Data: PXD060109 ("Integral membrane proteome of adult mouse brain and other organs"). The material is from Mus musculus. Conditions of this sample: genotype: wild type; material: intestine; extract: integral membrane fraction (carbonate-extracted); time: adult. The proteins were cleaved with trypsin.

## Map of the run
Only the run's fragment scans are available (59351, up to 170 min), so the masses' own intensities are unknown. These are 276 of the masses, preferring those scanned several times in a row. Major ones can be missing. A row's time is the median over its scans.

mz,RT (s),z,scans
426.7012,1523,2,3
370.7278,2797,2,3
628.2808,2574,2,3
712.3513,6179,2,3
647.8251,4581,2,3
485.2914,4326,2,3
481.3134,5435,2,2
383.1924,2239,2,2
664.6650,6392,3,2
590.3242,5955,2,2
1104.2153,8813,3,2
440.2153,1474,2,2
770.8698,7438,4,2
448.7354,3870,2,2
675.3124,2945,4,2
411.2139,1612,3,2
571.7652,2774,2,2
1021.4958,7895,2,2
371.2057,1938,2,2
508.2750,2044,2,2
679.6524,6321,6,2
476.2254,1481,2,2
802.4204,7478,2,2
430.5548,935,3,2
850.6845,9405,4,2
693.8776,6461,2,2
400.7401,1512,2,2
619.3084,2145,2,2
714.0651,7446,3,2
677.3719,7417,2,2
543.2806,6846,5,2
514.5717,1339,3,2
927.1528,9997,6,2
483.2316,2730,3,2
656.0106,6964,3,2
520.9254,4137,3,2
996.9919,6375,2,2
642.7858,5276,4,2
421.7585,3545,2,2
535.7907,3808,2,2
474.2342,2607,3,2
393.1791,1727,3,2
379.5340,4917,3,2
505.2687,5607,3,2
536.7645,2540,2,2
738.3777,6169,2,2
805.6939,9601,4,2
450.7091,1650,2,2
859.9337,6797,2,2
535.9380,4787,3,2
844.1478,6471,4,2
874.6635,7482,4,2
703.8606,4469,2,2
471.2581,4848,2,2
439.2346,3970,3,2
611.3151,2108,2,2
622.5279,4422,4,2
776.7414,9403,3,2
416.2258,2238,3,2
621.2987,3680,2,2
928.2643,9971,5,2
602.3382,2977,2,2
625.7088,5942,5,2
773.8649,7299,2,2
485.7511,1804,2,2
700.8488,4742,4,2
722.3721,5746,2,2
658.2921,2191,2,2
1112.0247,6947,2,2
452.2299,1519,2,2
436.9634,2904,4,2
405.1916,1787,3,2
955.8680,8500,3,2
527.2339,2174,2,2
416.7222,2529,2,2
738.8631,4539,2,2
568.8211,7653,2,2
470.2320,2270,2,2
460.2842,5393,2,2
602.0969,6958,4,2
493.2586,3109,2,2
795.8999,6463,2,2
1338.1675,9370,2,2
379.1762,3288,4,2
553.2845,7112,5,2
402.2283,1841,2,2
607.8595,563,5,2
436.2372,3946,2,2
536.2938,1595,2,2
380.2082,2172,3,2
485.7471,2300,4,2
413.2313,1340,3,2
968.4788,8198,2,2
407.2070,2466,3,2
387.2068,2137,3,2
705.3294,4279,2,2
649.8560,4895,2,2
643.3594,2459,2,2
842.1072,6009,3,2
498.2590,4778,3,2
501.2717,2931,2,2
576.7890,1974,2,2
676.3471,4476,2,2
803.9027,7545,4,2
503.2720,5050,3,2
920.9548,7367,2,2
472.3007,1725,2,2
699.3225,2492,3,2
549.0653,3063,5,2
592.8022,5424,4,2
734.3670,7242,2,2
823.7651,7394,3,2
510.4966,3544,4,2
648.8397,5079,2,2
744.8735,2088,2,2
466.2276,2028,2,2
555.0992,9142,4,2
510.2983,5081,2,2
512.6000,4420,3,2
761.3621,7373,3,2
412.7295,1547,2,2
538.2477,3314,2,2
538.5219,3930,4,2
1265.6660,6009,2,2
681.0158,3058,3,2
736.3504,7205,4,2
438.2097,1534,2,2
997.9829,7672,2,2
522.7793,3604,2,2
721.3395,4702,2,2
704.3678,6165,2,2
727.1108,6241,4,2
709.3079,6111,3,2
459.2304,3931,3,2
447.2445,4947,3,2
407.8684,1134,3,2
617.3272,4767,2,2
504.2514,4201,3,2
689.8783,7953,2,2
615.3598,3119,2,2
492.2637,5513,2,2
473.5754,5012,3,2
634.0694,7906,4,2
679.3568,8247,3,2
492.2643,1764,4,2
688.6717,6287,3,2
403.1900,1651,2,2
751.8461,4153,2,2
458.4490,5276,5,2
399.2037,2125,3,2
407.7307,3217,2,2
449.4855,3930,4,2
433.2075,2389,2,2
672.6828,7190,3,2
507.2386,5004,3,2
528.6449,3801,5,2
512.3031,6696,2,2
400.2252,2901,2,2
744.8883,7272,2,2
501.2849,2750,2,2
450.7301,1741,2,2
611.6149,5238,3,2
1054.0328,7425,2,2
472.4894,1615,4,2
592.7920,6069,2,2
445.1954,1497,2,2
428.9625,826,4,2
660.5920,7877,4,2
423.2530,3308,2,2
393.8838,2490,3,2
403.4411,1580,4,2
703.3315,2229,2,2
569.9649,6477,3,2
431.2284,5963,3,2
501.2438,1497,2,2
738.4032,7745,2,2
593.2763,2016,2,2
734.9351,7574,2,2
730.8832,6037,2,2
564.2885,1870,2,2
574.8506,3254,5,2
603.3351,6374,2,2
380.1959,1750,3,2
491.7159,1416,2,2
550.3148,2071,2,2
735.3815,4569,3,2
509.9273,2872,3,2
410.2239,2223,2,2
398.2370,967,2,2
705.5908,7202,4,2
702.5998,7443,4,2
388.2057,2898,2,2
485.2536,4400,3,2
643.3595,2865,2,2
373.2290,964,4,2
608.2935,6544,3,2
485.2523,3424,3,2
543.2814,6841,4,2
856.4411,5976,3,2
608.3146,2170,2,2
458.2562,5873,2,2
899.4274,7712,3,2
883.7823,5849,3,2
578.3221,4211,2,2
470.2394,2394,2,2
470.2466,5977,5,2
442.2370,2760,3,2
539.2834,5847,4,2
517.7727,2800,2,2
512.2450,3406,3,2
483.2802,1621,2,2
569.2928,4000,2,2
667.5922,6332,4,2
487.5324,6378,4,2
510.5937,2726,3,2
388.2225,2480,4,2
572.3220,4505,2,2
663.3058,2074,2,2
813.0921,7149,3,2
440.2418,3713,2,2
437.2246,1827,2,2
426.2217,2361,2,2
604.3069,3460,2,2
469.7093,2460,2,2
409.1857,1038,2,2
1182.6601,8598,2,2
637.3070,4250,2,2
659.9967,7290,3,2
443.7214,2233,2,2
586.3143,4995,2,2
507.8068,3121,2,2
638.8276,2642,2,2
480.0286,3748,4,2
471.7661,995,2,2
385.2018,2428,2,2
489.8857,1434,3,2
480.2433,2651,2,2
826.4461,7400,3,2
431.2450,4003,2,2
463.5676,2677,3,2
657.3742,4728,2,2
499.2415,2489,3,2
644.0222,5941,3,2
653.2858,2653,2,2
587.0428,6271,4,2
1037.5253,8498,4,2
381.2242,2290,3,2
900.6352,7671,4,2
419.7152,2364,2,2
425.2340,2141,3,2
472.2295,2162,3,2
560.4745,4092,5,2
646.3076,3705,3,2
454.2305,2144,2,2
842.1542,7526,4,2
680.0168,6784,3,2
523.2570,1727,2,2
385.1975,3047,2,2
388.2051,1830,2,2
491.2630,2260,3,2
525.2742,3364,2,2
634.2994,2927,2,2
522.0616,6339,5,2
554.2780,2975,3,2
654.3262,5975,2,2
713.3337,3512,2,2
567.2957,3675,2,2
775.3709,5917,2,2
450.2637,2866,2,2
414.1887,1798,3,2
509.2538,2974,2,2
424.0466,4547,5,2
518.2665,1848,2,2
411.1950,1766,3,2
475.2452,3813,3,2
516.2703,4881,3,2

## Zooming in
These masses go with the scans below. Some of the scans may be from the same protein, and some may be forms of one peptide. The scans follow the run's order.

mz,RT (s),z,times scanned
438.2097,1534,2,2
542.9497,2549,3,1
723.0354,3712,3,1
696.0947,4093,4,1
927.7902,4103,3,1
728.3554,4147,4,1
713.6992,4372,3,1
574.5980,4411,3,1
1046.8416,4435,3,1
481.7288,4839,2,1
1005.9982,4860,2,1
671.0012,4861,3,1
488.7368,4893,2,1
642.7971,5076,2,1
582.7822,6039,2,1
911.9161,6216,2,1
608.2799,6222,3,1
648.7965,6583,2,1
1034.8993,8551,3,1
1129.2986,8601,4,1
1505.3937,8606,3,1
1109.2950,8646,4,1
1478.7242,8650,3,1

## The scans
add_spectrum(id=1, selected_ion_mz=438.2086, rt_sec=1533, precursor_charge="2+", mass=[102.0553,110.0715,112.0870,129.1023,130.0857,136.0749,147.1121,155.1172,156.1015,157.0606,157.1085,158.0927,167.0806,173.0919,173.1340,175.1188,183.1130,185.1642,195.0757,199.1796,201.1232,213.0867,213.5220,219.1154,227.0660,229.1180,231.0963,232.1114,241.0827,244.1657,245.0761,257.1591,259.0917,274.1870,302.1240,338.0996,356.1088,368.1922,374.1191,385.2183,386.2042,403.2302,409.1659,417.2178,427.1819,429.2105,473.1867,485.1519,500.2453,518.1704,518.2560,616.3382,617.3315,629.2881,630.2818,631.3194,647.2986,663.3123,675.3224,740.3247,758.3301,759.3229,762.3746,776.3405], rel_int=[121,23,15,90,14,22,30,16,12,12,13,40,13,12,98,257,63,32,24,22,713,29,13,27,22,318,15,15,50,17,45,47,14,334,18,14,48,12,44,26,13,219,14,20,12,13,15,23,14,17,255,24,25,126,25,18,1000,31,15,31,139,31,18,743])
Candidate sequences:
- VEEDEVR: 0.99
Protein: Diacylglycerol O-acyltransferase 1 (Dgat1, Q9Z2A7)
Annotation: {"175.1188": "y1", "274.1870": "y2", "403.2302": "y3", "518.2560": "y4", "647.2986": "y5", "776.3405": "y6", "229.1180": "b2", "473.1867": "b4", "157.1085": "y1-H2O", "158.0927": "y1-NH3", "257.1591": "y2-NH3", "385.2183": "y3-H2O", "386.2042": "y3-NH3", "500.2453": "y4-H2O", "629.2881": "y5-H2O", "758.3301": "y6-H2O", "201.1232": "a2", "227.0660": "int. ED-H2O", "231.0963": "int. EE-CO", "241.0827": "int. EE-H2O", "245.0761": "int. ED", "259.0917": "int. EE", "356.1088": "int. EED-H2O", "374.1191": "int. EED", "102.0553": "immonium E", "112.0870": "immonium R-NH3"}

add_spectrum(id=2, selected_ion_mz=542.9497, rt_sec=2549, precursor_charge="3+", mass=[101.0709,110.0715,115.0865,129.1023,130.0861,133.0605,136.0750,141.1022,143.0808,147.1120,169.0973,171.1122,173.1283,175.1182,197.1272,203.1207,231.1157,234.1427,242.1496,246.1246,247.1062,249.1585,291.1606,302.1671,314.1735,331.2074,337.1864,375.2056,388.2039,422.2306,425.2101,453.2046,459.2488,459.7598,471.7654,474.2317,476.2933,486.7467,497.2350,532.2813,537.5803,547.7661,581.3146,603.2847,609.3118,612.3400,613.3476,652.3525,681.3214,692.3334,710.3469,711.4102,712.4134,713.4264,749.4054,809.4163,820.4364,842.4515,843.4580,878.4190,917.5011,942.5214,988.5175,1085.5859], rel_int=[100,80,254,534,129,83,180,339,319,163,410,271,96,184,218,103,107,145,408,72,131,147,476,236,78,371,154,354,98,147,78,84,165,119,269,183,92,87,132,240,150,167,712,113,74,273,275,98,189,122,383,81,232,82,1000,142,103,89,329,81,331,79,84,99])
Candidate sequences:
- LGAGGDAPAPAPAPAHTR: 0.99
Protein: Diacylglycerol O-acyltransferase 1 (Dgat1, Q9Z2A7)
Annotation: {"175.1182": "y1", "581.3146": "y5", "291.1606": "y5++", "652.3525": "y6", "749.4054": "y7", "375.2056": "y7++", "820.4364": "y8", "917.5011": "y9", "459.2488": "y9++", "1085.5859": "y11", "171.1122": "b2", "242.1496": "b3", "710.3469": "b9", "453.2046": "b6-H2O", "692.3334": "b9-H2O", "337.1864": "int. APAP", "110.0715": "immonium H"}

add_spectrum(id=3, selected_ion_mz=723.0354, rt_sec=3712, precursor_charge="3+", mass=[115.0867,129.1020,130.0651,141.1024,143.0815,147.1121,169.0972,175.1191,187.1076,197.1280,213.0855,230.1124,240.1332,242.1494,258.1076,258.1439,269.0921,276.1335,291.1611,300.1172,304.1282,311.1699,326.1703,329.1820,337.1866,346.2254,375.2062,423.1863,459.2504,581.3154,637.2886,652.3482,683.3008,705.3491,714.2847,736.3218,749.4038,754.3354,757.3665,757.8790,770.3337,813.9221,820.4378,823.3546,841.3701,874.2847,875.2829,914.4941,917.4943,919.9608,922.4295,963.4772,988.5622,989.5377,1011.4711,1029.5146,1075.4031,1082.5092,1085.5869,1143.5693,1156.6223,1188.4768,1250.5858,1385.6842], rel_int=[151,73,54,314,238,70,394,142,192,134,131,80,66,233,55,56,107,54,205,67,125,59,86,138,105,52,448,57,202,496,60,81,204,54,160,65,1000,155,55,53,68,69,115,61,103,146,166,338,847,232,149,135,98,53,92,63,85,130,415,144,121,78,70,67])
Against scan 2, this peptide measures about 540.26 Da heavier. Recurring here: that scan's y5++, y6, y7, y7++, y8, y9, y9++ and y11.
Candidate sequences:
- AAVSPDLGAGGDAPAPAPAPAHTR: 0.99
Protein: Diacylglycerol O-acyltransferase 1 (Dgat1, Q9Z2A7)
Annotation: {"175.1191": "y1", "581.3154": "y5", "291.1611": "y5++", "652.3482": "y6", "749.4038": "y7", "375.2062": "y7++", "820.4378": "y8", "917.4943": "y9", "459.2504": "y9++", "1085.5869": "y11", "1156.6223": "y12", "1385.6842": "y15", "813.9221": "y18++", "919.9608": "y20++", "963.4772": "y21++", "143.0815": "b2", "242.1494": "b3", "329.1820": "b4", "1011.4711": "b12", "1082.5092": "b13", "311.1699": "b4-H2O", "115.0867": "a2", "141.1024": "int. AP-CO", "169.0972": "int. AP", "187.1076": "int. VS", "213.0855": "int. PD", "240.1332": "int. APA", "258.1439": "int. AVS", "300.1172": "int. SPD", "326.1703": "int. PDL", "337.1866": "int. APAP"}

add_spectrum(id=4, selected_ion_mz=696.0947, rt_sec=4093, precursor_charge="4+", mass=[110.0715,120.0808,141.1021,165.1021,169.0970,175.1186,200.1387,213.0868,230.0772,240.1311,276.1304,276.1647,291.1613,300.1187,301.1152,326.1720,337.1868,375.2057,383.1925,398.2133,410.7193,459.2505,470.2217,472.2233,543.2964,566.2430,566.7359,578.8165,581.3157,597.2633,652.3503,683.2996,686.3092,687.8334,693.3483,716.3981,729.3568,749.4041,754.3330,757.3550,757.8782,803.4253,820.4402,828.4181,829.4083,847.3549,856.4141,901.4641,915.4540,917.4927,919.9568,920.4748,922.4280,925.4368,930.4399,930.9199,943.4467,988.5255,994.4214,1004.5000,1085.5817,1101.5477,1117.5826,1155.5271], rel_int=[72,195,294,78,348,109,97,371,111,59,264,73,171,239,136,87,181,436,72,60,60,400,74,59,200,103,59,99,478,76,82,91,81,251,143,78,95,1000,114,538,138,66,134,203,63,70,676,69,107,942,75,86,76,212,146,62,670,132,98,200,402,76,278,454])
Compared with scan 3, this peptide measures about 614.27 Da heavier. Shared peaks include that scan's y6, y7, y7++, y8, y9, y9++, y11 and y20++. Shifted by that mass: that scan's b3 to 856.4141 (b8 here), b4 to 943.4467 (b9 here).
Candidate sequences:
- DEVRDAAVSPDLGAGGDAPAPAPAPAHTR: 0.99
Protein: Diacylglycerol O-acyltransferase 1 (Dgat1, Q9Z2A7)
Annotation: {"175.1186": "y1", "276.1647": "y2", "581.3157": "y5", "291.1613": "y5++", "652.3503": "y6", "749.4041": "y7", "375.2057": "y7++", "820.4402": "y8", "410.7193": "y8++", "917.4927": "y9", "459.2505": "y9++", "988.5255": "y10", "1085.5817": "y11", "543.2964": "y11++", "578.8165": "y12++", "693.3483": "y15++", "919.9568": "y20++", "686.3092": "b6", "856.4141": "b8", "943.4467": "b9", "472.2233": "b9++", "1155.5271": "b11", "1004.5000": "y22-NH3++", "597.2633": "b5-H2O", "925.4368": "b9-H2O", "828.4181": "a8", "915.4540": "a9", "141.1021": "int. AP-CO", "169.0970": "int. AP", "213.0868": "int. PD", "230.0772": "int. GGD", "300.1187": "int. SPD", "301.1152": "int. AGGD", "326.1720": "int. PDL", "337.1868": "int. APAP", "383.1925": "int. PDLG", "110.0715": "immonium H"}

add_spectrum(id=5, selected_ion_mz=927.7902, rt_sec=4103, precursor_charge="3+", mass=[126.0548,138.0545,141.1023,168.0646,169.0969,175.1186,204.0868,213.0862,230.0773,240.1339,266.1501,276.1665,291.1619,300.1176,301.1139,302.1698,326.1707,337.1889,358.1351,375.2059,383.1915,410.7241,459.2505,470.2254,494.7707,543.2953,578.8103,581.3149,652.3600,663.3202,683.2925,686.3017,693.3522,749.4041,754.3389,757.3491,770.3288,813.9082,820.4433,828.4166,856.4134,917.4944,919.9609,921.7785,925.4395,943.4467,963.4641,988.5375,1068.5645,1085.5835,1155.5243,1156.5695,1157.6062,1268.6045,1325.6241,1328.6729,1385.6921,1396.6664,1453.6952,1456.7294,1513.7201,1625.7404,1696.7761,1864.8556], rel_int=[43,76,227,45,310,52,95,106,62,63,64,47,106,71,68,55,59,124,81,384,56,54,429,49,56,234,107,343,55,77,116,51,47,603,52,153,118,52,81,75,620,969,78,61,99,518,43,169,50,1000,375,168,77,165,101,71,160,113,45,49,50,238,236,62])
Same neutral mass as scan 4, in a different charge state and at about the same time. Shared peaks include that scan's y9, y9++, y10, y11, y11++, y12++, y15++ and y20++.
Candidate sequences:
- DEVRDAAVSPDLGAGGDAPAPAPAPAHTR: 0.99
Protein: Diacylglycerol O-acyltransferase 1 (Dgat1, Q9Z2A7)
Annotation: {"175.1186": "y1", "276.1665": "y2", "581.3149": "y5", "291.1619": "y5++", "652.3600": "y6", "749.4041": "y7", "375.2059": "y7++", "820.4433": "y8", "410.7241": "y8++", "917.4944": "y9", "459.2505": "y9++", "988.5375": "y10", "494.7707": "y10++", "1085.5835": "y11", "543.2953": "y11++", "578.8103": "y12++", "1328.6729": "y14", "1385.6921": "y15", "693.3522": "y15++", "1456.7294": "y16", "919.9609": "y20++", "963.4641": "y21++", "686.3017": "b6", "757.3491": "b7", "856.4134": "b8", "943.4467": "b9", "1155.5243": "b11", "1268.6045": "b12", "1325.6241": "b13", "663.3202": "b13++", "1396.6664": "b14", "1453.6952": "b15", "1625.7404": "b17", "1696.7761": "b18", "1864.8556": "b20", "1068.5645": "y11-NH3", "925.4395": "b9-H2O", "828.4166": "a8", "921.7785": "parent-H2O+++", "141.1023": "int. AP-CO", "169.0969": "int. AP", "213.0862": "int. PD", "230.0773": "int. GGD", "240.1339": "int. APA", "266.1501": "int. PAP", "300.1176": "int. SPD", "301.1139": "int. AGGD", "326.1707": "int. PDL", "337.1889": "int. APAP", "383.1915": "int. PDLG"}

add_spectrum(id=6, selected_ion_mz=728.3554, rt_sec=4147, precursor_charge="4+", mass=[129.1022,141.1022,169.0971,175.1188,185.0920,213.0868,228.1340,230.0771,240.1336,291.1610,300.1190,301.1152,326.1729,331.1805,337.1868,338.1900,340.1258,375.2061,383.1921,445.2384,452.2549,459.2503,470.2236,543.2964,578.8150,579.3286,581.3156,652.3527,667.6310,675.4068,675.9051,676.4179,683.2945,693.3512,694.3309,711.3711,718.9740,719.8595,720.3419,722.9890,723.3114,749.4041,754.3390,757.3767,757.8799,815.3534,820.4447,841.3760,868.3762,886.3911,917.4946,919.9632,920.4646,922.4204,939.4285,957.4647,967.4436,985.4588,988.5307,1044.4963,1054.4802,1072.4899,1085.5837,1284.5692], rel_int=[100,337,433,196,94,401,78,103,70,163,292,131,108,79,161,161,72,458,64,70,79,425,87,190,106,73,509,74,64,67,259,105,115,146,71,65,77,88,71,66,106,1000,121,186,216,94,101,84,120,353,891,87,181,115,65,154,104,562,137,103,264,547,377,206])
Against scan 4, the neutral mass is about 129.04 Da heavier. Shared peaks include that scan's y9, y9++, y10, y11, y11++, y12++, y15++ and y20++. Shifted by that mass: scan 4's b6 to 815.3534 (b7 here), b8 to 985.4588 (b9 here), b9 to 1072.4899 (b10 here), b11 to 1284.5692 (b12 here).
Candidate sequences:
- EDEVRDAAVSPDLGAGGDAPAPAPAPAHTR: 0.99
Protein: Diacylglycerol O-acyltransferase 1 (Dgat1, Q9Z2A7)
Annotation: {"175.1188": "y1", "581.3156": "y5", "291.1610": "y5++", "652.3527": "y6", "749.4041": "y7", "375.2061": "y7++", "820.4447": "y8", "917.4946": "y9", "459.2503": "y9++", "988.5307": "y10", "1085.5837": "y11", "543.2964": "y11++", "578.8150": "y12++", "693.3512": "y15++", "757.3767": "y17++", "919.9632": "y20++", "815.3534": "b7", "886.3911": "b8", "985.4588": "b9", "1072.4899": "b10", "1284.5692": "b12", "719.8595": "y16-H2O++", "868.3762": "b8-H2O", "967.4436": "b9-H2O", "1054.4802": "b10-H2O", "957.4647": "a9", "1044.4963": "a10", "141.1022": "int. AP-CO", "169.0971": "int. AP", "185.0920": "int. SP", "213.0868": "int. PD", "230.0771": "int. GGD", "240.1336": "int. APA", "300.1190": "int. SPD", "301.1152": "int. AGGD", "326.1729": "int. PDL", "337.1868": "int. APAP", "383.1921": "int. PDLG", "757.8799": "y17++ isotope", "920.4646": "y20++ isotope"}

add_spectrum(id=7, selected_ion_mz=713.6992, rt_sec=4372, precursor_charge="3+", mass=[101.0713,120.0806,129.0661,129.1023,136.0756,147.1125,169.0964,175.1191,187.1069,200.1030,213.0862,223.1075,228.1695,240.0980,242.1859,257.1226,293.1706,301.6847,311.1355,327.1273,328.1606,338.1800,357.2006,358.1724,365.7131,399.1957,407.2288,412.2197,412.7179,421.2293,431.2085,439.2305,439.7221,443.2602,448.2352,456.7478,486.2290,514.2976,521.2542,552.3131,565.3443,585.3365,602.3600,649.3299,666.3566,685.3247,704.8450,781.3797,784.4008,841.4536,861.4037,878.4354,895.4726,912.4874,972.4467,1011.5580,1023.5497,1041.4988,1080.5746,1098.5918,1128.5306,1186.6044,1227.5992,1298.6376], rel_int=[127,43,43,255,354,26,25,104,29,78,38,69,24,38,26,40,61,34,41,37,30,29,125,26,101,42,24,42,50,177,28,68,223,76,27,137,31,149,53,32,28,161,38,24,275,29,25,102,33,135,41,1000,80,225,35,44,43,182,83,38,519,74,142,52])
Candidate sequences:
- KVSGAAAQQAVSYPDNLTYR: 0.99
Protein: Diacylglycerol O-acyltransferase 1 (Dgat1, Q9Z2A7)
Annotation: {"175.1191": "y1", "338.1800": "y2", "439.2305": "y3", "552.3131": "y4", "666.3566": "y5", "781.3797": "y6", "878.4354": "y7", "439.7221": "y7++", "1041.4988": "y8", "521.2542": "y8++", "1128.5306": "y9", "1227.5992": "y10", "1298.6376": "y11", "228.1695": "b2", "443.2602": "b5", "514.2976": "b6", "585.3365": "b7", "293.1706": "b7++", "357.2006": "b8++", "841.4536": "b9", "421.2293": "b9++", "912.4874": "b10", "456.7478": "b10++", "1011.5580": "b11", "1098.5918": "b12", "649.3299": "y5-NH3", "861.4037": "y7-NH3", "431.2085": "y7-NH3++", "704.8450": "y12-H2O++", "412.2197": "b9-H2O++", "412.7179": "b9-NH3++", "448.2352": "b10-NH3++", "1080.5746": "b12-H2O", "129.0661": "int. GA", "169.0964": "int. VS-H2O", "187.1069": "int. VS", "200.1030": "int. AQ", "213.0862": "int. PD", "257.1226": "int. QQ", "327.1273": "int. PDN", "328.1606": "int. AQQ", "399.1957": "int. AAQQ", "101.0713": "immonium Q", "136.0756": "immonium Y"}

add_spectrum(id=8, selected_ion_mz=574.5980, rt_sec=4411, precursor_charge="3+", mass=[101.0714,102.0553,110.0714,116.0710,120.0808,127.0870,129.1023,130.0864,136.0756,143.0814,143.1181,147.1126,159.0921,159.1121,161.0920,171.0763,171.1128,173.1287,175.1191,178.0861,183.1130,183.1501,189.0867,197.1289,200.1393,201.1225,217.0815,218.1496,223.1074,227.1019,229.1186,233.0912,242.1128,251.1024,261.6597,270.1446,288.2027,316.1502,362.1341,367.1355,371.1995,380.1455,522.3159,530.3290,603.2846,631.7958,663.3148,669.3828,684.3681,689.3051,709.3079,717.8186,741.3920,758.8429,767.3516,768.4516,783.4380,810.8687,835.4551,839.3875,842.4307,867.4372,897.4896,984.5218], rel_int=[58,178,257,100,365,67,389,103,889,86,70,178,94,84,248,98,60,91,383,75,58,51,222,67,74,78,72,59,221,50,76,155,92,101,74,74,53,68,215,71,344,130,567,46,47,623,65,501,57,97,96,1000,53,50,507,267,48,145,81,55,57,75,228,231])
Candidate sequences:
- TSVGDGYWDLRC(+57.02)HR: 0.99
Protein: Diacylglycerol O-acyltransferase 1 (Dgat1, Q9Z2A7)
Annotation: {"175.1191": "y1", "741.3920": "y5", "371.1995": "y5++", "603.2846": "y8++", "631.7958": "y9++", "689.3051": "y10++", "717.8186": "y11++", "767.3516": "y12++", "810.8687": "y13++", "189.0867": "b2", "839.3875": "y6-NH3", "709.3079": "y11-NH3++", "758.8429": "y12-NH3++", "171.0763": "b2-H2O", "270.1446": "b3-H2O", "161.0920": "a2", "201.1225": "int. DL-CO", "229.1186": "int. DL", "110.0714": "immonium H", "136.0756": "immonium Y", "159.0921": "immonium W"}

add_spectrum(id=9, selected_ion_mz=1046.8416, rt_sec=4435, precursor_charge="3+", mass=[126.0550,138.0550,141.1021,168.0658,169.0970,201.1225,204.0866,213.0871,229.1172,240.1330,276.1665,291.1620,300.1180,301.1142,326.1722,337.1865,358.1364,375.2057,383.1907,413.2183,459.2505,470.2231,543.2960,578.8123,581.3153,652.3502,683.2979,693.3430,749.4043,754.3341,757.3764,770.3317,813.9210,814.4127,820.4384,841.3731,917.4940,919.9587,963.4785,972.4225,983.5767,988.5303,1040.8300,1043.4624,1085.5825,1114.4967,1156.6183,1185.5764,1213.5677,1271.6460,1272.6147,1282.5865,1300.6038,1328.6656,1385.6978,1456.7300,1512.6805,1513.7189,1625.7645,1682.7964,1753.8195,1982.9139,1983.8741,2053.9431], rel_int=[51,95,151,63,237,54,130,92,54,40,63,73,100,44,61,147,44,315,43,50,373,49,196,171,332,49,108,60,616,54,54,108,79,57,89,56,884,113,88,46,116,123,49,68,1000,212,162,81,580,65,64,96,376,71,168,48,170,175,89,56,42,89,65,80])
Relative to scan 6, this peptide measures about 228.11 Da heavier. The peaks in common include scan 6's y9++, y10, y11, y11++, y12++, y15++, y17++ and y20++. Moved by the same mass: scan 6's b7 to 1043.4624 (b9 here), b8 to 1114.4967 (b10 here), b9 to 1213.5677 (b11 here), b10 to 1300.6038 (b12 here), b12 to 1512.6805 (b14 here).
Candidate sequences:
- VEEDEVRDAAVSPDLGAGGDAPAPAPAPAHTR: 0.99
Protein: Diacylglycerol O-acyltransferase 1 (Dgat1, Q9Z2A7)
Annotation: {"276.1665": "y2", "581.3153": "y5", "291.1620": "y5++", "652.3502": "y6", "749.4043": "y7", "375.2057": "y7++", "820.4384": "y8", "917.4940": "y9", "459.2505": "y9++", "988.5303": "y10", "1085.5825": "y11", "543.2960": "y11++", "1156.6183": "y12", "578.8123": "y12++", "1271.6460": "y13", "1328.6656": "y14", "1385.6978": "y15", "693.3430": "y15++", "1456.7300": "y16", "757.3764": "y17++", "813.9210": "y18++", "919.9587": "y20++", "963.4785": "y21++", "229.1172": "b2", "972.4225": "b8", "1043.4624": "b9", "1114.4967": "b10", "1213.5677": "b11", "1300.6038": "b12", "1512.6805": "b14", "1625.7645": "b15", "1682.7964": "b16", "1753.8195": "b17", "2053.9431": "b21", "1282.5865": "b12-H2O", "201.1225": "a2", "1185.5764": "a11", "1040.8300": "parent-H2O+++", "141.1021": "int. AP-CO", "169.0970": "int. AP", "213.0871": "int. PD", "240.1330": "int. APA", "300.1180": "int. SPD", "301.1142": "int. AGGD", "326.1722": "int. PDL", "337.1865": "int. APAP", "383.1907": "int. PDLG"}

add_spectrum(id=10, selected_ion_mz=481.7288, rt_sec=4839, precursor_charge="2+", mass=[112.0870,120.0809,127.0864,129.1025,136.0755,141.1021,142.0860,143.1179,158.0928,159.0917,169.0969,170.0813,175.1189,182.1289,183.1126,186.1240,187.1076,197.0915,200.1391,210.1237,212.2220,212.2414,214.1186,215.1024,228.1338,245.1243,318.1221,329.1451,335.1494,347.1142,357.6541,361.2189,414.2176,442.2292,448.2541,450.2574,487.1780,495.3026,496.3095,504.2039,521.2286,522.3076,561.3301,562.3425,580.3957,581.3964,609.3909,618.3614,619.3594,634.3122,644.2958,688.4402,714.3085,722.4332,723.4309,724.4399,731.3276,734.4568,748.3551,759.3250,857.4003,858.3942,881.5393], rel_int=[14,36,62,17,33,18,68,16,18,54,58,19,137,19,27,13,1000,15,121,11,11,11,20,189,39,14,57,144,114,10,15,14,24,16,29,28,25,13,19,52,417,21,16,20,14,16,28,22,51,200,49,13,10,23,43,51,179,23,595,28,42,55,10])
Candidate sequences:
- DVNLWC(+57.02)R: 0.99
Protein: Diacylglycerol O-acyltransferase 1 (Dgat1, Q9Z2A7)
Annotation: {"175.1189": "y1", "335.1494": "y2", "521.2286": "y3", "634.3122": "y4", "748.3551": "y5", "215.1024": "b2", "329.1451": "b3", "442.2292": "b4", "158.0928": "y1-NH3", "318.1221": "y2-NH3", "504.2039": "y3-NH3", "731.3276": "y5-NH3", "197.0915": "b2-H2O", "187.1076": "a2", "186.1240": "int. VN-CO", "200.1391": "int. NL-CO", "214.1186": "int. VN", "228.1338": "int. NL", "347.1142": "int. WC(+57.02)", "112.0870": "immonium R-NH3", "159.0917": "immonium W"}

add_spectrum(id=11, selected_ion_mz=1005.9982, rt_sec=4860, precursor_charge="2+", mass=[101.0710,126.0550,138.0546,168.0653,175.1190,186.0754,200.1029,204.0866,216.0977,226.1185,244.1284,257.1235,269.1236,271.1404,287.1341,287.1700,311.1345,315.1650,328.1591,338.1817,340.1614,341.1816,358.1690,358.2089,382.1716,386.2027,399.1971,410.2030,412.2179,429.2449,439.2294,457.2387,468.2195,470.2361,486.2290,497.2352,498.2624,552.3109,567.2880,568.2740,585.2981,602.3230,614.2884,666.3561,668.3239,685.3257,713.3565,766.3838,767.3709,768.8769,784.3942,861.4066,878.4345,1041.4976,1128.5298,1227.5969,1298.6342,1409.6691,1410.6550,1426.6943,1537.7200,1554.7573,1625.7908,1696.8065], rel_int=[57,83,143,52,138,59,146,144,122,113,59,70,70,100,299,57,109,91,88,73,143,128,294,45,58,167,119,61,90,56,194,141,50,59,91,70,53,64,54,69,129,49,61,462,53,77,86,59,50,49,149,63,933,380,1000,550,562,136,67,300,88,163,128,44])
Compared with scan 7, the neutral mass is about 128.09 Da lighter. The peaks in common include that scan's y3, y4, y5, y7, y8, y9, y10 and y11. Shifted by that mass: scan 7's b5 to 315.1650 (b4 here), b6 to 386.2027 (b5 here), b7 to 457.2387 (b6 here), b9 to 713.3565 (b8 here), b10 to 784.3942 (b9 here).
Candidate sequences:
- VSGAAAQQAVSYPDNLTYR: 0.99
Protein: Diacylglycerol O-acyltransferase 1 (Dgat1, Q9Z2A7)
Annotation: {"175.1190": "y1", "338.1817": "y2", "439.2294": "y3", "552.3109": "y4", "666.3561": "y5", "878.4345": "y7", "1041.4976": "y8", "1128.5298": "y9", "1227.5969": "y10", "1298.6342": "y11", "1426.6943": "y12", "1554.7573": "y13", "1625.7908": "y14", "244.1284": "b3", "315.1650": "b4", "386.2027": "b5", "457.2387": "b6", "585.2981": "b7", "713.3565": "b8", "784.3942": "b9", "861.4066": "y7-NH3", "1409.6691": "y12-NH3", "1537.7200": "y13-NH3", "768.8769": "y13-H2O++", "226.1185": "b3-H2O", "567.2880": "b7-H2O", "568.2740": "b7-NH3", "766.3838": "b9-H2O", "767.3709": "b9-NH3", "287.1700": "a4", "358.2089": "a5", "429.2449": "a6", "200.1029": "int. AQ", "216.0977": "int. SGA", "257.1235": "int. QQ", "271.1404": "int. AAQ", "287.1341": "int. SGAA", "328.1591": "int. AQQ", "399.1971": "int. AAQQ", "101.0710": "immonium Q"}

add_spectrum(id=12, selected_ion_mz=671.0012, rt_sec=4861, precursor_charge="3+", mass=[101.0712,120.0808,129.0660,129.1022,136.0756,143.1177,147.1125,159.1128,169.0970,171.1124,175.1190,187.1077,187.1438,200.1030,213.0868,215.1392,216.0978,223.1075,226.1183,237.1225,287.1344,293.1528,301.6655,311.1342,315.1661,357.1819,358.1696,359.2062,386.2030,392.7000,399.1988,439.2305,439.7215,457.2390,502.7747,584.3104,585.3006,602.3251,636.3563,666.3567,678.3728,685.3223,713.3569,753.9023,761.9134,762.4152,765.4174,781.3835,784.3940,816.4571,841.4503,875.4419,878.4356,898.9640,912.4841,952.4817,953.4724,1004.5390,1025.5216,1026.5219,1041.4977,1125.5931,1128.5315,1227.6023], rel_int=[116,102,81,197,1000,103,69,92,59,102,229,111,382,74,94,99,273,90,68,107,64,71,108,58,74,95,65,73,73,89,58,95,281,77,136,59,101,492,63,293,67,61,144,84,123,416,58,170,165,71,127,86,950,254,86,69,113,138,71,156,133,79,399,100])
Same neutral mass as scan 11, at another charge and at about the same time. Shared peaks include that scan's b9, y1, y3, y5, y7, y8, y9 and y10.
Candidate sequences:
- VSGAAAQQAVSYPDNLTYR: 0.99
Protein: Diacylglycerol O-acyltransferase 1 (Dgat1, Q9Z2A7)
Annotation: {"175.1190": "y1", "439.2305": "y3", "666.3567": "y5", "781.3835": "y6", "878.4356": "y7", "439.7215": "y7++", "1041.4977": "y8", "1128.5315": "y9", "1227.6023": "y10", "187.1077": "b2", "315.1661": "b4", "386.2030": "b5", "457.2390": "b6", "585.3006": "b7", "713.3569": "b8", "784.3940": "b9", "169.0970": "b2-H2O", "226.1183": "b3-H2O", "952.4817": "b11-H2O", "953.4724": "b11-NH3", "159.1128": "a2", "129.0660": "int. GA", "143.1177": "int. AV-CO", "171.1124": "int. AV", "187.1438": "int. LT-CO", "200.1030": "int. AQ", "213.0868": "int. PD", "215.1392": "int. LT", "216.0978": "int. SGA", "287.1344": "int. SGAA", "399.1988": "int. AAQQ", "101.0712": "immonium Q", "136.0756": "immonium Y"}

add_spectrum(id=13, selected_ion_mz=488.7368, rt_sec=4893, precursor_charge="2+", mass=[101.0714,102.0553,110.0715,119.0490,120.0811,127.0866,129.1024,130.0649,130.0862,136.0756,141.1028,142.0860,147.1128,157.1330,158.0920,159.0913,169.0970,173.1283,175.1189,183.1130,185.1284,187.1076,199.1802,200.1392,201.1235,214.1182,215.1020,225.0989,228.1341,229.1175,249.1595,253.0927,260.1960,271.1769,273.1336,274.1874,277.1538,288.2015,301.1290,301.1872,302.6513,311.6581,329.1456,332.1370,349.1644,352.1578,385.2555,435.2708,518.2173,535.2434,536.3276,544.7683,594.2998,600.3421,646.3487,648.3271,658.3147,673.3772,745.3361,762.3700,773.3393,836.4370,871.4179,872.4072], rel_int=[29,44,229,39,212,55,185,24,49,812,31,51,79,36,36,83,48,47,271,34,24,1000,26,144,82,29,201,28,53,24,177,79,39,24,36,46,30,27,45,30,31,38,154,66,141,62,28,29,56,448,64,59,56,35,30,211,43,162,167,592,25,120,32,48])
Compared with scan 10, the neutral mass is about 14.02 Da heavier. Recurring here: that scan's b2, b3 and y1. Moved by the same mass: that scan's y2 to 349.1644, y3 to 535.2434, y4 to 648.3271, y5 to 762.3700.
Candidate sequences:
- DVNLWC(+71.04)R: 0.90
Protein: Diacylglycerol O-acyltransferase 1 (Dgat1, Q9Z2A7)
Annotation: {"175.1189": "y1", "349.1644": "y2", "535.2434": "y3", "648.3271": "y4", "762.3700": "y5", "215.1020": "b2", "329.1456": "b3", "158.0920": "y1-NH3", "332.1370": "y2-NH3", "518.2173": "y3-NH3", "745.3361": "y5-NH3", "187.1076": "a2", "200.1392": "int. NL-CO", "214.1182": "int. VN", "228.1341": "int. NL", "159.0913": "immonium W"}

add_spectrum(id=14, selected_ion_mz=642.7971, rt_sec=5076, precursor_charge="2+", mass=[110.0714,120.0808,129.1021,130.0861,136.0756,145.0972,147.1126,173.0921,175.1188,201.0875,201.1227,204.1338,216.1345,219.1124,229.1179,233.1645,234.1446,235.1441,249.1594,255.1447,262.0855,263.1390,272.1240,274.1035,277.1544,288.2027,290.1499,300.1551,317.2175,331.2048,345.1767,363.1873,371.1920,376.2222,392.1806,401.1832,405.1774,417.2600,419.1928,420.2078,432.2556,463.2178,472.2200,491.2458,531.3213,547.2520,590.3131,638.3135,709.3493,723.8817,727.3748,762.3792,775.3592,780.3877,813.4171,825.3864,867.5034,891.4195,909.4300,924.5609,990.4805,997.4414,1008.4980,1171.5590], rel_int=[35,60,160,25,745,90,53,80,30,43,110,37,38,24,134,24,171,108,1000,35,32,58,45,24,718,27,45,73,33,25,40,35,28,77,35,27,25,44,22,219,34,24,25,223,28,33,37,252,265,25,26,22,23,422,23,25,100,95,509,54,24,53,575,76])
Candidate sequences: none found

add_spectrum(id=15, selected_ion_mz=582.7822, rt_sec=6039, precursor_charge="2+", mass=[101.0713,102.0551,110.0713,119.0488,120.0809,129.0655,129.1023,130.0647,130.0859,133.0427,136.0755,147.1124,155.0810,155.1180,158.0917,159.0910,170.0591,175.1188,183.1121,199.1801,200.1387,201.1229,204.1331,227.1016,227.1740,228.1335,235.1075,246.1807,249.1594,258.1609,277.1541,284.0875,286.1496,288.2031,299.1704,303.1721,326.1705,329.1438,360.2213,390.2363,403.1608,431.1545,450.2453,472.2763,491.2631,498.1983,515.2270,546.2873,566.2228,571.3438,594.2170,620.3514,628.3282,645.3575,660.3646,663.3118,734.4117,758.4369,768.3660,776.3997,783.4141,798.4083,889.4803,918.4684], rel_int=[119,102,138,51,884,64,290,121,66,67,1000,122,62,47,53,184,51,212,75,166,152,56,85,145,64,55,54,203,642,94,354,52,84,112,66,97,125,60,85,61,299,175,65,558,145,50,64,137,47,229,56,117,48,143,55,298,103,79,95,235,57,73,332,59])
Candidate sequences:
- (-17.03)-QGDFYVPEVK: 0.99
Protein: Testis-expressed protein 264 homolog (Tex264, E9Q137)
Annotation: {"147.1124": "y1", "246.1807": "y2", "472.2763": "y4", "571.3438": "y5", "734.4117": "y6", "284.0875": "b3", "431.1545": "b4", "594.2170": "b5", "129.1023": "y1-H2O", "130.0859": "y1-NH3", "403.1608": "a4", "566.2228": "a5", "326.1705": "int. VPE", "101.0713": "immonium Q", "102.0551": "immonium E", "120.0809": "immonium F", "136.0755": "immonium Y"}
Another precursor seems to contribute: YIIIGDMGVGK, 2+, precursor 583.32. Ions: y2 204.1331, b2 277.1541, y4 360.2213, b3 390.2363, y5 491.2631, y7 663.3118, y8 776.3997, y9 889.4803

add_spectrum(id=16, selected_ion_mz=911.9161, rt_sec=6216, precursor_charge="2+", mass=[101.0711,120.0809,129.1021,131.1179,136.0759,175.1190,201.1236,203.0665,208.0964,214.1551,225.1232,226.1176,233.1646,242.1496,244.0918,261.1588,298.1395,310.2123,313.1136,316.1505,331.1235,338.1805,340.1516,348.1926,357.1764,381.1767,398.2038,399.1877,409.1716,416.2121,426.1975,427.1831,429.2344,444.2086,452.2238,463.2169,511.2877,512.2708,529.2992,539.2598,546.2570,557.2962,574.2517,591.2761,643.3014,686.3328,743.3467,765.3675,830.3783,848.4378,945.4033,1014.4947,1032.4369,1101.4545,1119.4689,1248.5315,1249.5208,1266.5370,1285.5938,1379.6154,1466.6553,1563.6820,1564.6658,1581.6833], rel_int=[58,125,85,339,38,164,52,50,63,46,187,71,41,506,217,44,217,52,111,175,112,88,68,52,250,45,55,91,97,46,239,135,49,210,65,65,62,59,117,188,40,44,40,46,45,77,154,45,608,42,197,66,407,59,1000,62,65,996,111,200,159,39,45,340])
Candidate sequences:
- LQDSLFSSDSGFSNYR: 0.99
Protein: Diacylglycerol O-acyltransferase 1 (Dgat1, Q9Z2A7)
Annotation: {"175.1190": "y1", "338.1805": "y2", "452.2238": "y3", "539.2598": "y4", "743.3467": "y6", "830.3783": "y7", "945.4033": "y8", "1032.4369": "y9", "1119.4689": "y10", "1266.5370": "y11", "1379.6154": "y12", "1466.6553": "y13", "1581.6833": "y14", "242.1496": "b2", "357.1764": "b3", "444.2086": "b4", "557.2962": "b5", "1101.4545": "y10-H2O", "1248.5315": "y11-H2O", "1249.5208": "y11-NH3", "1563.6820": "y14-H2O", "1564.6658": "y14-NH3", "225.1232": "b2-NH3", "340.1516": "b3-NH3", "426.1975": "b4-H2O", "427.1831": "b4-NH3", "214.1551": "a2", "416.2121": "a4", "529.2992": "a5", "201.1236": "int. SL", "203.0665": "int. DS", "233.1646": "int. LF-CO", "244.0918": "int. QD", "261.1588": "int. LF", "298.1395": "int. DSL-H2O", "313.1136": "int. QDS-H2O", "316.1505": "int. DSL", "331.1235": "int. QDS", "348.1926": "int. SLF", "463.2169": "int. DSLF", "101.0711": "immonium Q", "120.0809": "immonium F", "136.0759": "immonium Y"}

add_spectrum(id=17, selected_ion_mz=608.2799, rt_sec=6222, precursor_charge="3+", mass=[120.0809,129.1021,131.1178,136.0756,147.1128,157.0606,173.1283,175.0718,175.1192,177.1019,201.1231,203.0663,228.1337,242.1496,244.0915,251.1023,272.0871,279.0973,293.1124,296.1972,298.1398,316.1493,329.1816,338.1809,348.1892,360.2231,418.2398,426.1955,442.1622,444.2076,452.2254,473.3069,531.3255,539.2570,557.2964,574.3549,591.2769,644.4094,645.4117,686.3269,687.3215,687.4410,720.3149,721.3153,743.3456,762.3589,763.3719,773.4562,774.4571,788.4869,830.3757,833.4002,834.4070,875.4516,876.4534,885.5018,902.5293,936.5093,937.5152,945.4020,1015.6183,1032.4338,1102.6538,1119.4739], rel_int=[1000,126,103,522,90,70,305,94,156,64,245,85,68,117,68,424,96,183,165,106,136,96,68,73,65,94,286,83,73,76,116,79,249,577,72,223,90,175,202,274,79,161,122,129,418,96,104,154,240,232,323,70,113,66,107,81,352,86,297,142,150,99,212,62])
The same neutral mass as scan 16, in a different charge state and at about the same time. The peaks in common include scan 16's y2, y3, y4, y6, y7, y8, y9 and y10.
Candidate sequences:
- LQDSLFSSDSGFSNYR: 0.99
Protein: Diacylglycerol O-acyltransferase 1 (Dgat1, Q9Z2A7)
Annotation: {"175.1192": "y1", "338.1809": "y2", "452.2254": "y3", "539.2570": "y4", "686.3269": "y5", "743.3456": "y6", "830.3757": "y7", "945.4020": "y8", "1032.4338": "y9", "1119.4739": "y10", "242.1496": "b2", "444.2076": "b4", "557.2964": "b5", "426.1955": "b4-H2O", "687.3215": "b6-NH3", "329.1816": "a3", "298.1398": "int. DSL-H2O", "316.1493": "int. DSL", "348.1892": "int. SLF", "120.0809": "immonium F", "136.0756": "immonium Y"}
Another precursor seems to contribute: ISLNTLTLNVK, 2+, precursor 608.37. Ions: y1 147.1128, b2 201.1231, y3 360.2231, y4 473.3069, y5 574.3549, y6 687.4410, y7 788.4869, y8 902.5293, y9 1015.6183

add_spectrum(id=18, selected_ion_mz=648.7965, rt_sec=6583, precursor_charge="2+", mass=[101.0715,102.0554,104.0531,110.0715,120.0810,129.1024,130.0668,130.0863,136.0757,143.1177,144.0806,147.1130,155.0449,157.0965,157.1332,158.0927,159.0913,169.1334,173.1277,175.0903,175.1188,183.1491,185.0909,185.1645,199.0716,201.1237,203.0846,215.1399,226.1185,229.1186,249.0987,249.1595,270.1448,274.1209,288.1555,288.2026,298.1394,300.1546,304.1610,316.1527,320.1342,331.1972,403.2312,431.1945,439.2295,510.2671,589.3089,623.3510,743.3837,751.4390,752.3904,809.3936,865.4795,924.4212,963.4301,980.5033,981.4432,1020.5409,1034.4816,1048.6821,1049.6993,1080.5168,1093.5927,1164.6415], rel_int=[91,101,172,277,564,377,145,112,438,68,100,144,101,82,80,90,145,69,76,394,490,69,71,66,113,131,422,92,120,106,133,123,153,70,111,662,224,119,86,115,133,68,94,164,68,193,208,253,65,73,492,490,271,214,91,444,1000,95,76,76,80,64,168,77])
Candidate sequences:
- (+27.99)-TSVGDGYWDLR: 0.40
- TS(+27.99)VGDGYWDLR: 0.40
- T(+27.99)SVGDGYWDLR: 0.10
The fragments leave the site open.
Protein: Diacylglycerol O-acyltransferase 1 (Dgat1, Q9Z2A7)
Annotation for the leading candidate: {"175.1188": "y1", "288.2026": "y2", "403.2312": "y3", "589.3089": "y4", "809.3936": "y6", "924.4212": "y7", "981.4432": "y8", "1080.5168": "y9", "316.1527": "b3", "158.0927": "y1-NH3", "963.4301": "y8-H2O", "199.0716": "b2-H2O", "298.1394": "b3-H2O", "102.0554": "a1", "288.1555": "a3", "136.0757": "immonium Y", "159.0913": "immonium W"}

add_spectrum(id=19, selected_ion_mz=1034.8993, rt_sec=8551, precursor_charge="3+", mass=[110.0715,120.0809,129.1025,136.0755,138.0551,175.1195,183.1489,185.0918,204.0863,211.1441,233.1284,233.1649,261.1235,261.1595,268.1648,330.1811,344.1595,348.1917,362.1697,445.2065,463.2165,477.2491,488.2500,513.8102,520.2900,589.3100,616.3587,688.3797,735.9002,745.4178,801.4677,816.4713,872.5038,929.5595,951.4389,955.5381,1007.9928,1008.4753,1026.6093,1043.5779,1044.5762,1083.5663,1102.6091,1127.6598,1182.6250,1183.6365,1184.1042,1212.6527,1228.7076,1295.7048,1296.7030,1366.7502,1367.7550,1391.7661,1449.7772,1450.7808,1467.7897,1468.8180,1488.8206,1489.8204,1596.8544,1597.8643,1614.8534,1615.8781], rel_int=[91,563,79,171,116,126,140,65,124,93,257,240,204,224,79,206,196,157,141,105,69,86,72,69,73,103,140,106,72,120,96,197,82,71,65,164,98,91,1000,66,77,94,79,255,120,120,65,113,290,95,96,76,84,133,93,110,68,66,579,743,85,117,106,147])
Candidate sequences:
- IFSFPAPSHVVIATFPYTTPISIWLAAR: 0.99
Protein: Testis-expressed protein 264 homolog (Tex264, E9Q137)
Annotation: {"175.1195": "y1", "616.3587": "y5", "816.4713": "y7", "929.5595": "y8", "1026.6093": "y9", "513.8102": "y9++", "1127.6598": "y10", "1228.7076": "y11", "1391.7661": "y12", "1488.8206": "y13", "261.1595": "b2", "348.1917": "b3", "1083.5663": "b10", "1182.6250": "b11", "1295.7048": "b12", "1366.7502": "b13", "1467.7897": "b14", "1614.8534": "b15", "735.9002": "y13-H2O++", "330.1811": "b3-H2O", "477.2491": "b4-H2O", "1449.7772": "b14-H2O", "1596.8544": "b15-H2O", "233.1649": "a2", "183.1489": "int. PI-CO", "185.0918": "int. PS", "211.1441": "int. PI", "233.1284": "int. PY-CO", "261.1235": "int. PY", "344.1595": "int. PYT-H2O", "362.1697": "int. PYT", "463.2165": "int. PYTT", "520.2900": "int. PSHVV", "589.3100": "int. PAPSHV", "110.0715": "immonium H", "120.0809": "immonium F", "136.0755": "immonium Y", "1183.6365": "b11 isotope", "1296.7030": "b12 isotope", "1367.7550": "b13 isotope", "1450.7808": "b14-H2O isotope", "1489.8204": "y13 isotope", "1597.8643": "b15-H2O isotope"}

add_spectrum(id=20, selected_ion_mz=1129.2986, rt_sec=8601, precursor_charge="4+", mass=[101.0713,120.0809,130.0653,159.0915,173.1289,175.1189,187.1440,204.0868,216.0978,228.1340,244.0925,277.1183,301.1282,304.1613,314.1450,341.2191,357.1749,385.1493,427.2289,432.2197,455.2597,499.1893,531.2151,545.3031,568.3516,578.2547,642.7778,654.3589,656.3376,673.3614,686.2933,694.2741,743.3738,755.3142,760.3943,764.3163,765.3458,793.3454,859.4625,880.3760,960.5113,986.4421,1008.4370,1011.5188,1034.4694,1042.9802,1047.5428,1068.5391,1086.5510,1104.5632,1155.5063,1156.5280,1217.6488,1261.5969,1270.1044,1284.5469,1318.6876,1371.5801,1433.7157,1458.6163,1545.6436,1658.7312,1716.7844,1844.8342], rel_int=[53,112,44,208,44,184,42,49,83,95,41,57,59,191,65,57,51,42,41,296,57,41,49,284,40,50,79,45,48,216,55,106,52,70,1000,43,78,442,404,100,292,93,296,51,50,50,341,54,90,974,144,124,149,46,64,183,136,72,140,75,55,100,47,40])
Candidate sequences:
- DSGRDYVSQFESSSLGQQLNLNLLENWDTLGSTVSQLQER: 0.99
Protein: Apolipoprotein A-I (Apoa1, Q00623)
Annotation: {"175.1189": "y1", "304.1613": "y2", "432.2197": "y3", "545.3031": "y4", "673.3614": "y5", "760.3943": "y6", "859.4625": "y7", "960.5113": "y8", "1047.5428": "y9", "1104.5632": "y10", "1217.6488": "y11", "1318.6876": "y12", "1433.7157": "y13", "531.2151": "b5", "694.2741": "b6", "793.3454": "b7", "880.3760": "b8", "1008.4370": "b9", "1155.5063": "b10", "578.2547": "b10++", "1284.5469": "b11", "642.7778": "b11++", "1371.5801": "b12", "686.2933": "b12++", "1458.6163": "b13", "1545.6436": "b14", "1658.7312": "b15", "986.4421": "b18++", "1042.9802": "b19++", "1270.1044": "b23++", "656.3376": "y5-NH3", "743.3738": "y6-NH3", "1086.5510": "y10-H2O", "764.3163": "b14-H2O++", "1034.4694": "b19-NH3++", "1261.5969": "b23-NH3++", "216.0978": "int. SQ", "228.1340": "int. LN", "244.0925": "int. EN", "277.1183": "int. FE", "301.1282": "int. NW", "314.1450": "int. GQQ", "341.2191": "int. LNL", "357.1749": "int. LEN", "427.2289": "int. LGQQ", "455.2597": "int. LNLN", "101.0713": "immonium Q", "120.0809": "immonium F", "159.0915": "immonium W"}

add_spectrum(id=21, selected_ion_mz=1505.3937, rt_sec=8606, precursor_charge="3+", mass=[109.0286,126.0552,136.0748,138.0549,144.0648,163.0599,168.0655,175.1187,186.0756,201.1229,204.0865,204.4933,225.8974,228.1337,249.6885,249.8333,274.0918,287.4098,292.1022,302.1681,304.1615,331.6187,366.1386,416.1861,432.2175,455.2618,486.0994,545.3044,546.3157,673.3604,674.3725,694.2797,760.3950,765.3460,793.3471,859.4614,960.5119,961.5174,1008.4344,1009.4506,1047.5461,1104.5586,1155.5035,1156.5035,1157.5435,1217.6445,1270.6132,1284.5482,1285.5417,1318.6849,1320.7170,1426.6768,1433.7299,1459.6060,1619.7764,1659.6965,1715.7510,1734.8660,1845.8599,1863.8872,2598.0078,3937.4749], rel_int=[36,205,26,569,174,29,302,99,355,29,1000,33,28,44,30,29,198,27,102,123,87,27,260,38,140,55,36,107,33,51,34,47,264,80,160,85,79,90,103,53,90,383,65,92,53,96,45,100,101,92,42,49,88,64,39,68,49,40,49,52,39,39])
Same neutral mass as scan 20, in a different charge state and at about the same time. The peaks in common include that scan's y6, y7, y8, y9, y10, y11, y12 and y13.
Candidate sequences:
- DSGRDYVSQFESSSLGQQLNLNLLENWDTLGSTVSQLQER: 0.99
Protein: Apolipoprotein A-I (Apoa1, Q00623)
Annotation: {"175.1187": "y1", "304.1615": "y2", "432.2175": "y3", "545.3044": "y4", "673.3604": "y5", "760.3950": "y6", "859.4614": "y7", "960.5119": "y8", "1047.5461": "y9", "1104.5586": "y10", "1217.6445": "y11", "1318.6849": "y12", "1433.7299": "y13", "416.1861": "b4", "694.2797": "b6", "793.3471": "b7", "1008.4344": "b9", "1155.5035": "b10", "1284.5482": "b11", "1715.7510": "b16", "1845.8599": "y16-NH3", "765.3460": "a7", "455.2618": "int. LNLN", "136.0748": "immonium Y", "961.5174": "y8 isotope", "1156.5035": "b10 isotope", "1285.5417": "b11 isotope"}

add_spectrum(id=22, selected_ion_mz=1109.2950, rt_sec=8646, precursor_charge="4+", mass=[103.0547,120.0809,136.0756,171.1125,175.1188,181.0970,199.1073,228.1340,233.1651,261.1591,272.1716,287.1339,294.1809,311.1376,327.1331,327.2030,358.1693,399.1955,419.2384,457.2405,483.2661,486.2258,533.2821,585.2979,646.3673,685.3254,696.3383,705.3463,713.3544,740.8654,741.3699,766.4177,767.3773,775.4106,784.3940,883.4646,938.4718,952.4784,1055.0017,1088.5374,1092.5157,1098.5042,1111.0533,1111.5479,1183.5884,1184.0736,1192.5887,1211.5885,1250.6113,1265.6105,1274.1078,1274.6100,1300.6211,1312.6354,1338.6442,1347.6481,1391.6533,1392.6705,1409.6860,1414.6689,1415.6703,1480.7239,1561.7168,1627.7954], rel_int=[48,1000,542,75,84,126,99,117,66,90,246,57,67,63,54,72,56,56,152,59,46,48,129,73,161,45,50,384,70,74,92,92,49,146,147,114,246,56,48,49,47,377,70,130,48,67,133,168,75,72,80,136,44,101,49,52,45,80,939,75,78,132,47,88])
Against scan 11, the neutral mass is about 2423.17 Da heavier. The peaks in common include scan 11's b6, b7, b8, b9 and y1.
Candidate sequences:
- VSGAAAQQAVSYPDNLTYRDLYYFIFAPTLC(+57.02)YELNFPR: 0.99
Protein: Diacylglycerol O-acyltransferase 1 (Dgat1, Q9Z2A7)
Annotation: {"175.1188": "y1", "272.1716": "y2", "419.2384": "y3", "533.2821": "y4", "646.3673": "y5", "775.4106": "y6", "938.4718": "y7", "1098.5042": "y8", "1211.5885": "y9", "1312.6354": "y10", "1409.6860": "y11", "705.3463": "y11++", "1480.7239": "y12", "740.8654": "y12++", "1627.7954": "y13", "457.2405": "b6", "585.2979": "b7", "713.3544": "b8", "784.3940": "b9", "883.4646": "b10", "1111.0533": "b21++", "1192.5887": "b22++", "1274.1078": "b23++", "1347.6481": "b24++", "1392.6705": "y11-NH3", "952.4784": "b11-H2O", "1184.0736": "b22-NH3++", "1338.6442": "b24-H2O++", "171.1125": "int. AV", "181.0970": "int. PT-H2O", "199.1073": "int. PT", "228.1340": "int. NL", "233.1651": "int. FI-CO", "261.1591": "int. FI", "287.1339": "int. SGAA", "311.1376": "int. YF", "327.1331": "int. YY", "399.1955": "int. AAQQ", "120.0809": "immonium F", "136.0756": "immonium Y", "741.3699": "y12++ isotope", "1111.5479": "b21++ isotope", "1274.6100": "b23++ isotope"}

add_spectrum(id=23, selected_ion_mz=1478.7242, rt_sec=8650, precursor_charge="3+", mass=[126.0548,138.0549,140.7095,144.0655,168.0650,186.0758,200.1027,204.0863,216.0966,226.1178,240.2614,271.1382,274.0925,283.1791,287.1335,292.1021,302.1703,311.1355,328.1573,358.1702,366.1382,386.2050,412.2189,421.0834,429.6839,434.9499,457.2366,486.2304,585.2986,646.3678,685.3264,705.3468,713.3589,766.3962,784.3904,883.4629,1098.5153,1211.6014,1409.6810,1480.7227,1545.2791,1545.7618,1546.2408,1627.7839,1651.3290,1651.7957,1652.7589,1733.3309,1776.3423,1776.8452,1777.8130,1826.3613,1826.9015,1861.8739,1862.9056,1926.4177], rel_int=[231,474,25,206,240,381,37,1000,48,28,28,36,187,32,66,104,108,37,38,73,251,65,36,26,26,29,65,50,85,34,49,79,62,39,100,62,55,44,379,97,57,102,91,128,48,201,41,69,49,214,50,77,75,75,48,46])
The same neutral mass as scan 22, in a different charge state and at about the same time. The peaks in common include that scan's b10, y5, y8, y9, y11, y11++, y12 and y13.
Candidate sequences:
- VSGAAAQQAVSYPDNLTYRDLYYFIFAPTLC(+57.02)YELNFPR: 0.90
Protein: Diacylglycerol O-acyltransferase 1 (Dgat1, Q9Z2A7)
Annotation: {"646.3678": "y5", "1098.5153": "y8", "1211.6014": "y9", "1409.6810": "y11", "705.3468": "y11++", "1480.7227": "y12", "1627.7839": "y13", "1545.2791": "y24++", "1651.3290": "y26++", "1776.3423": "y28++", "386.2050": "b5", "457.2366": "b6", "585.2986": "b7", "713.3589": "b8", "784.3904": "b9", "883.4629": "b10", "226.1178": "b3-H2O", "766.3962": "b9-H2O", "200.1027": "int. GAA", "216.0966": "int. SGA", "271.1382": "int. AAQ", "287.1335": "int. SGAA"}

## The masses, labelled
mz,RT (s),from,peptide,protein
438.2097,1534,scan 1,VEEDEVR,Dgat1
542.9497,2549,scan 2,LGAGGDAPAPAPAPAHTR,Dgat1
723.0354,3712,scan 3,AAVSPDLGAGGDAPAPAPAPAHTR,Dgat1
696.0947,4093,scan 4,DEVRDAAVSPDLGAGGDAPAPAPAPAHTR,Dgat1
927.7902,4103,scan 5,DEVRDAAVSPDLGAGGDAPAPAPAPAHTR,Dgat1
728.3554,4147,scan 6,EDEVRDAAVSPDLGAGGDAPAPAPAPAHTR,Dgat1
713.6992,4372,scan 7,KVSGAAAQQAVSYPDNLTYR,Dgat1
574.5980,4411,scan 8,TSVGDGYWDLRC(+57.02)HR,Dgat1
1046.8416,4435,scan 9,VEEDEVRDAAVSPDLGAGGDAPAPAPAPAHTR,Dgat1
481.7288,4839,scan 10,DVNLWC(+57.02)R,Dgat1
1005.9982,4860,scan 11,VSGAAAQQAVSYPDNLTYR,Dgat1
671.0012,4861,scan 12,VSGAAAQQAVSYPDNLTYR,Dgat1
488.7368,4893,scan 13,DVNLWC(+71.04)R,Dgat1
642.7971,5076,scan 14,not assigned,-
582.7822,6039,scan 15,(-17.03)-QGDFYVPEVK,Tex264
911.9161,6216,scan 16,LQDSLFSSDSGFSNYR,Dgat1
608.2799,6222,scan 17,LQDSLFSSDSGFSNYR,Dgat1
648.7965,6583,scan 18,(+27.99)-TSVGDGYWDLR (site uncertain),Dgat1
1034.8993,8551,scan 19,IFSFPAPSHVVIATFPYTTPISIWLAAR,Tex264
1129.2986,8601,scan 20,DSGRDYVSQFESSSLGQQLNLNLLENWDTLGSTVSQLQER,Apoa1
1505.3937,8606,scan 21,DSGRDYVSQFESSSLGQQLNLNLLENWDTLGSTVSQLQER,Apoa1
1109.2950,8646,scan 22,VSGAAAQQAVSYPDNLTYRDLYYFIFAPTLC(+57.02)YELNFPR,Dgat1
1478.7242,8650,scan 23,VSGAAAQQAVSYPDNLTYRDLYYFIFAPTLC(+57.02)YELNFPR,Dgat1

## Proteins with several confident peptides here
- Scans 1, 2, 3, 4, 5, 6, 7, 8, 9, 10, 11, 12, 13, 16, 17, 18, 22 and 23: 13 peptides of Diacylglycerol O-acyltransferase 1 (Dgat1, Q9Z2A7). These scans cover residues 29-60, 66-95, 222-228 and 242-280 of its 498 residues.
- Scans 15 and 19: 2 peptides of Testis-expressed protein 264 homolog (Tex264, E9Q137). These scans cover residues 122-149 and 187-196 of its 309 residues.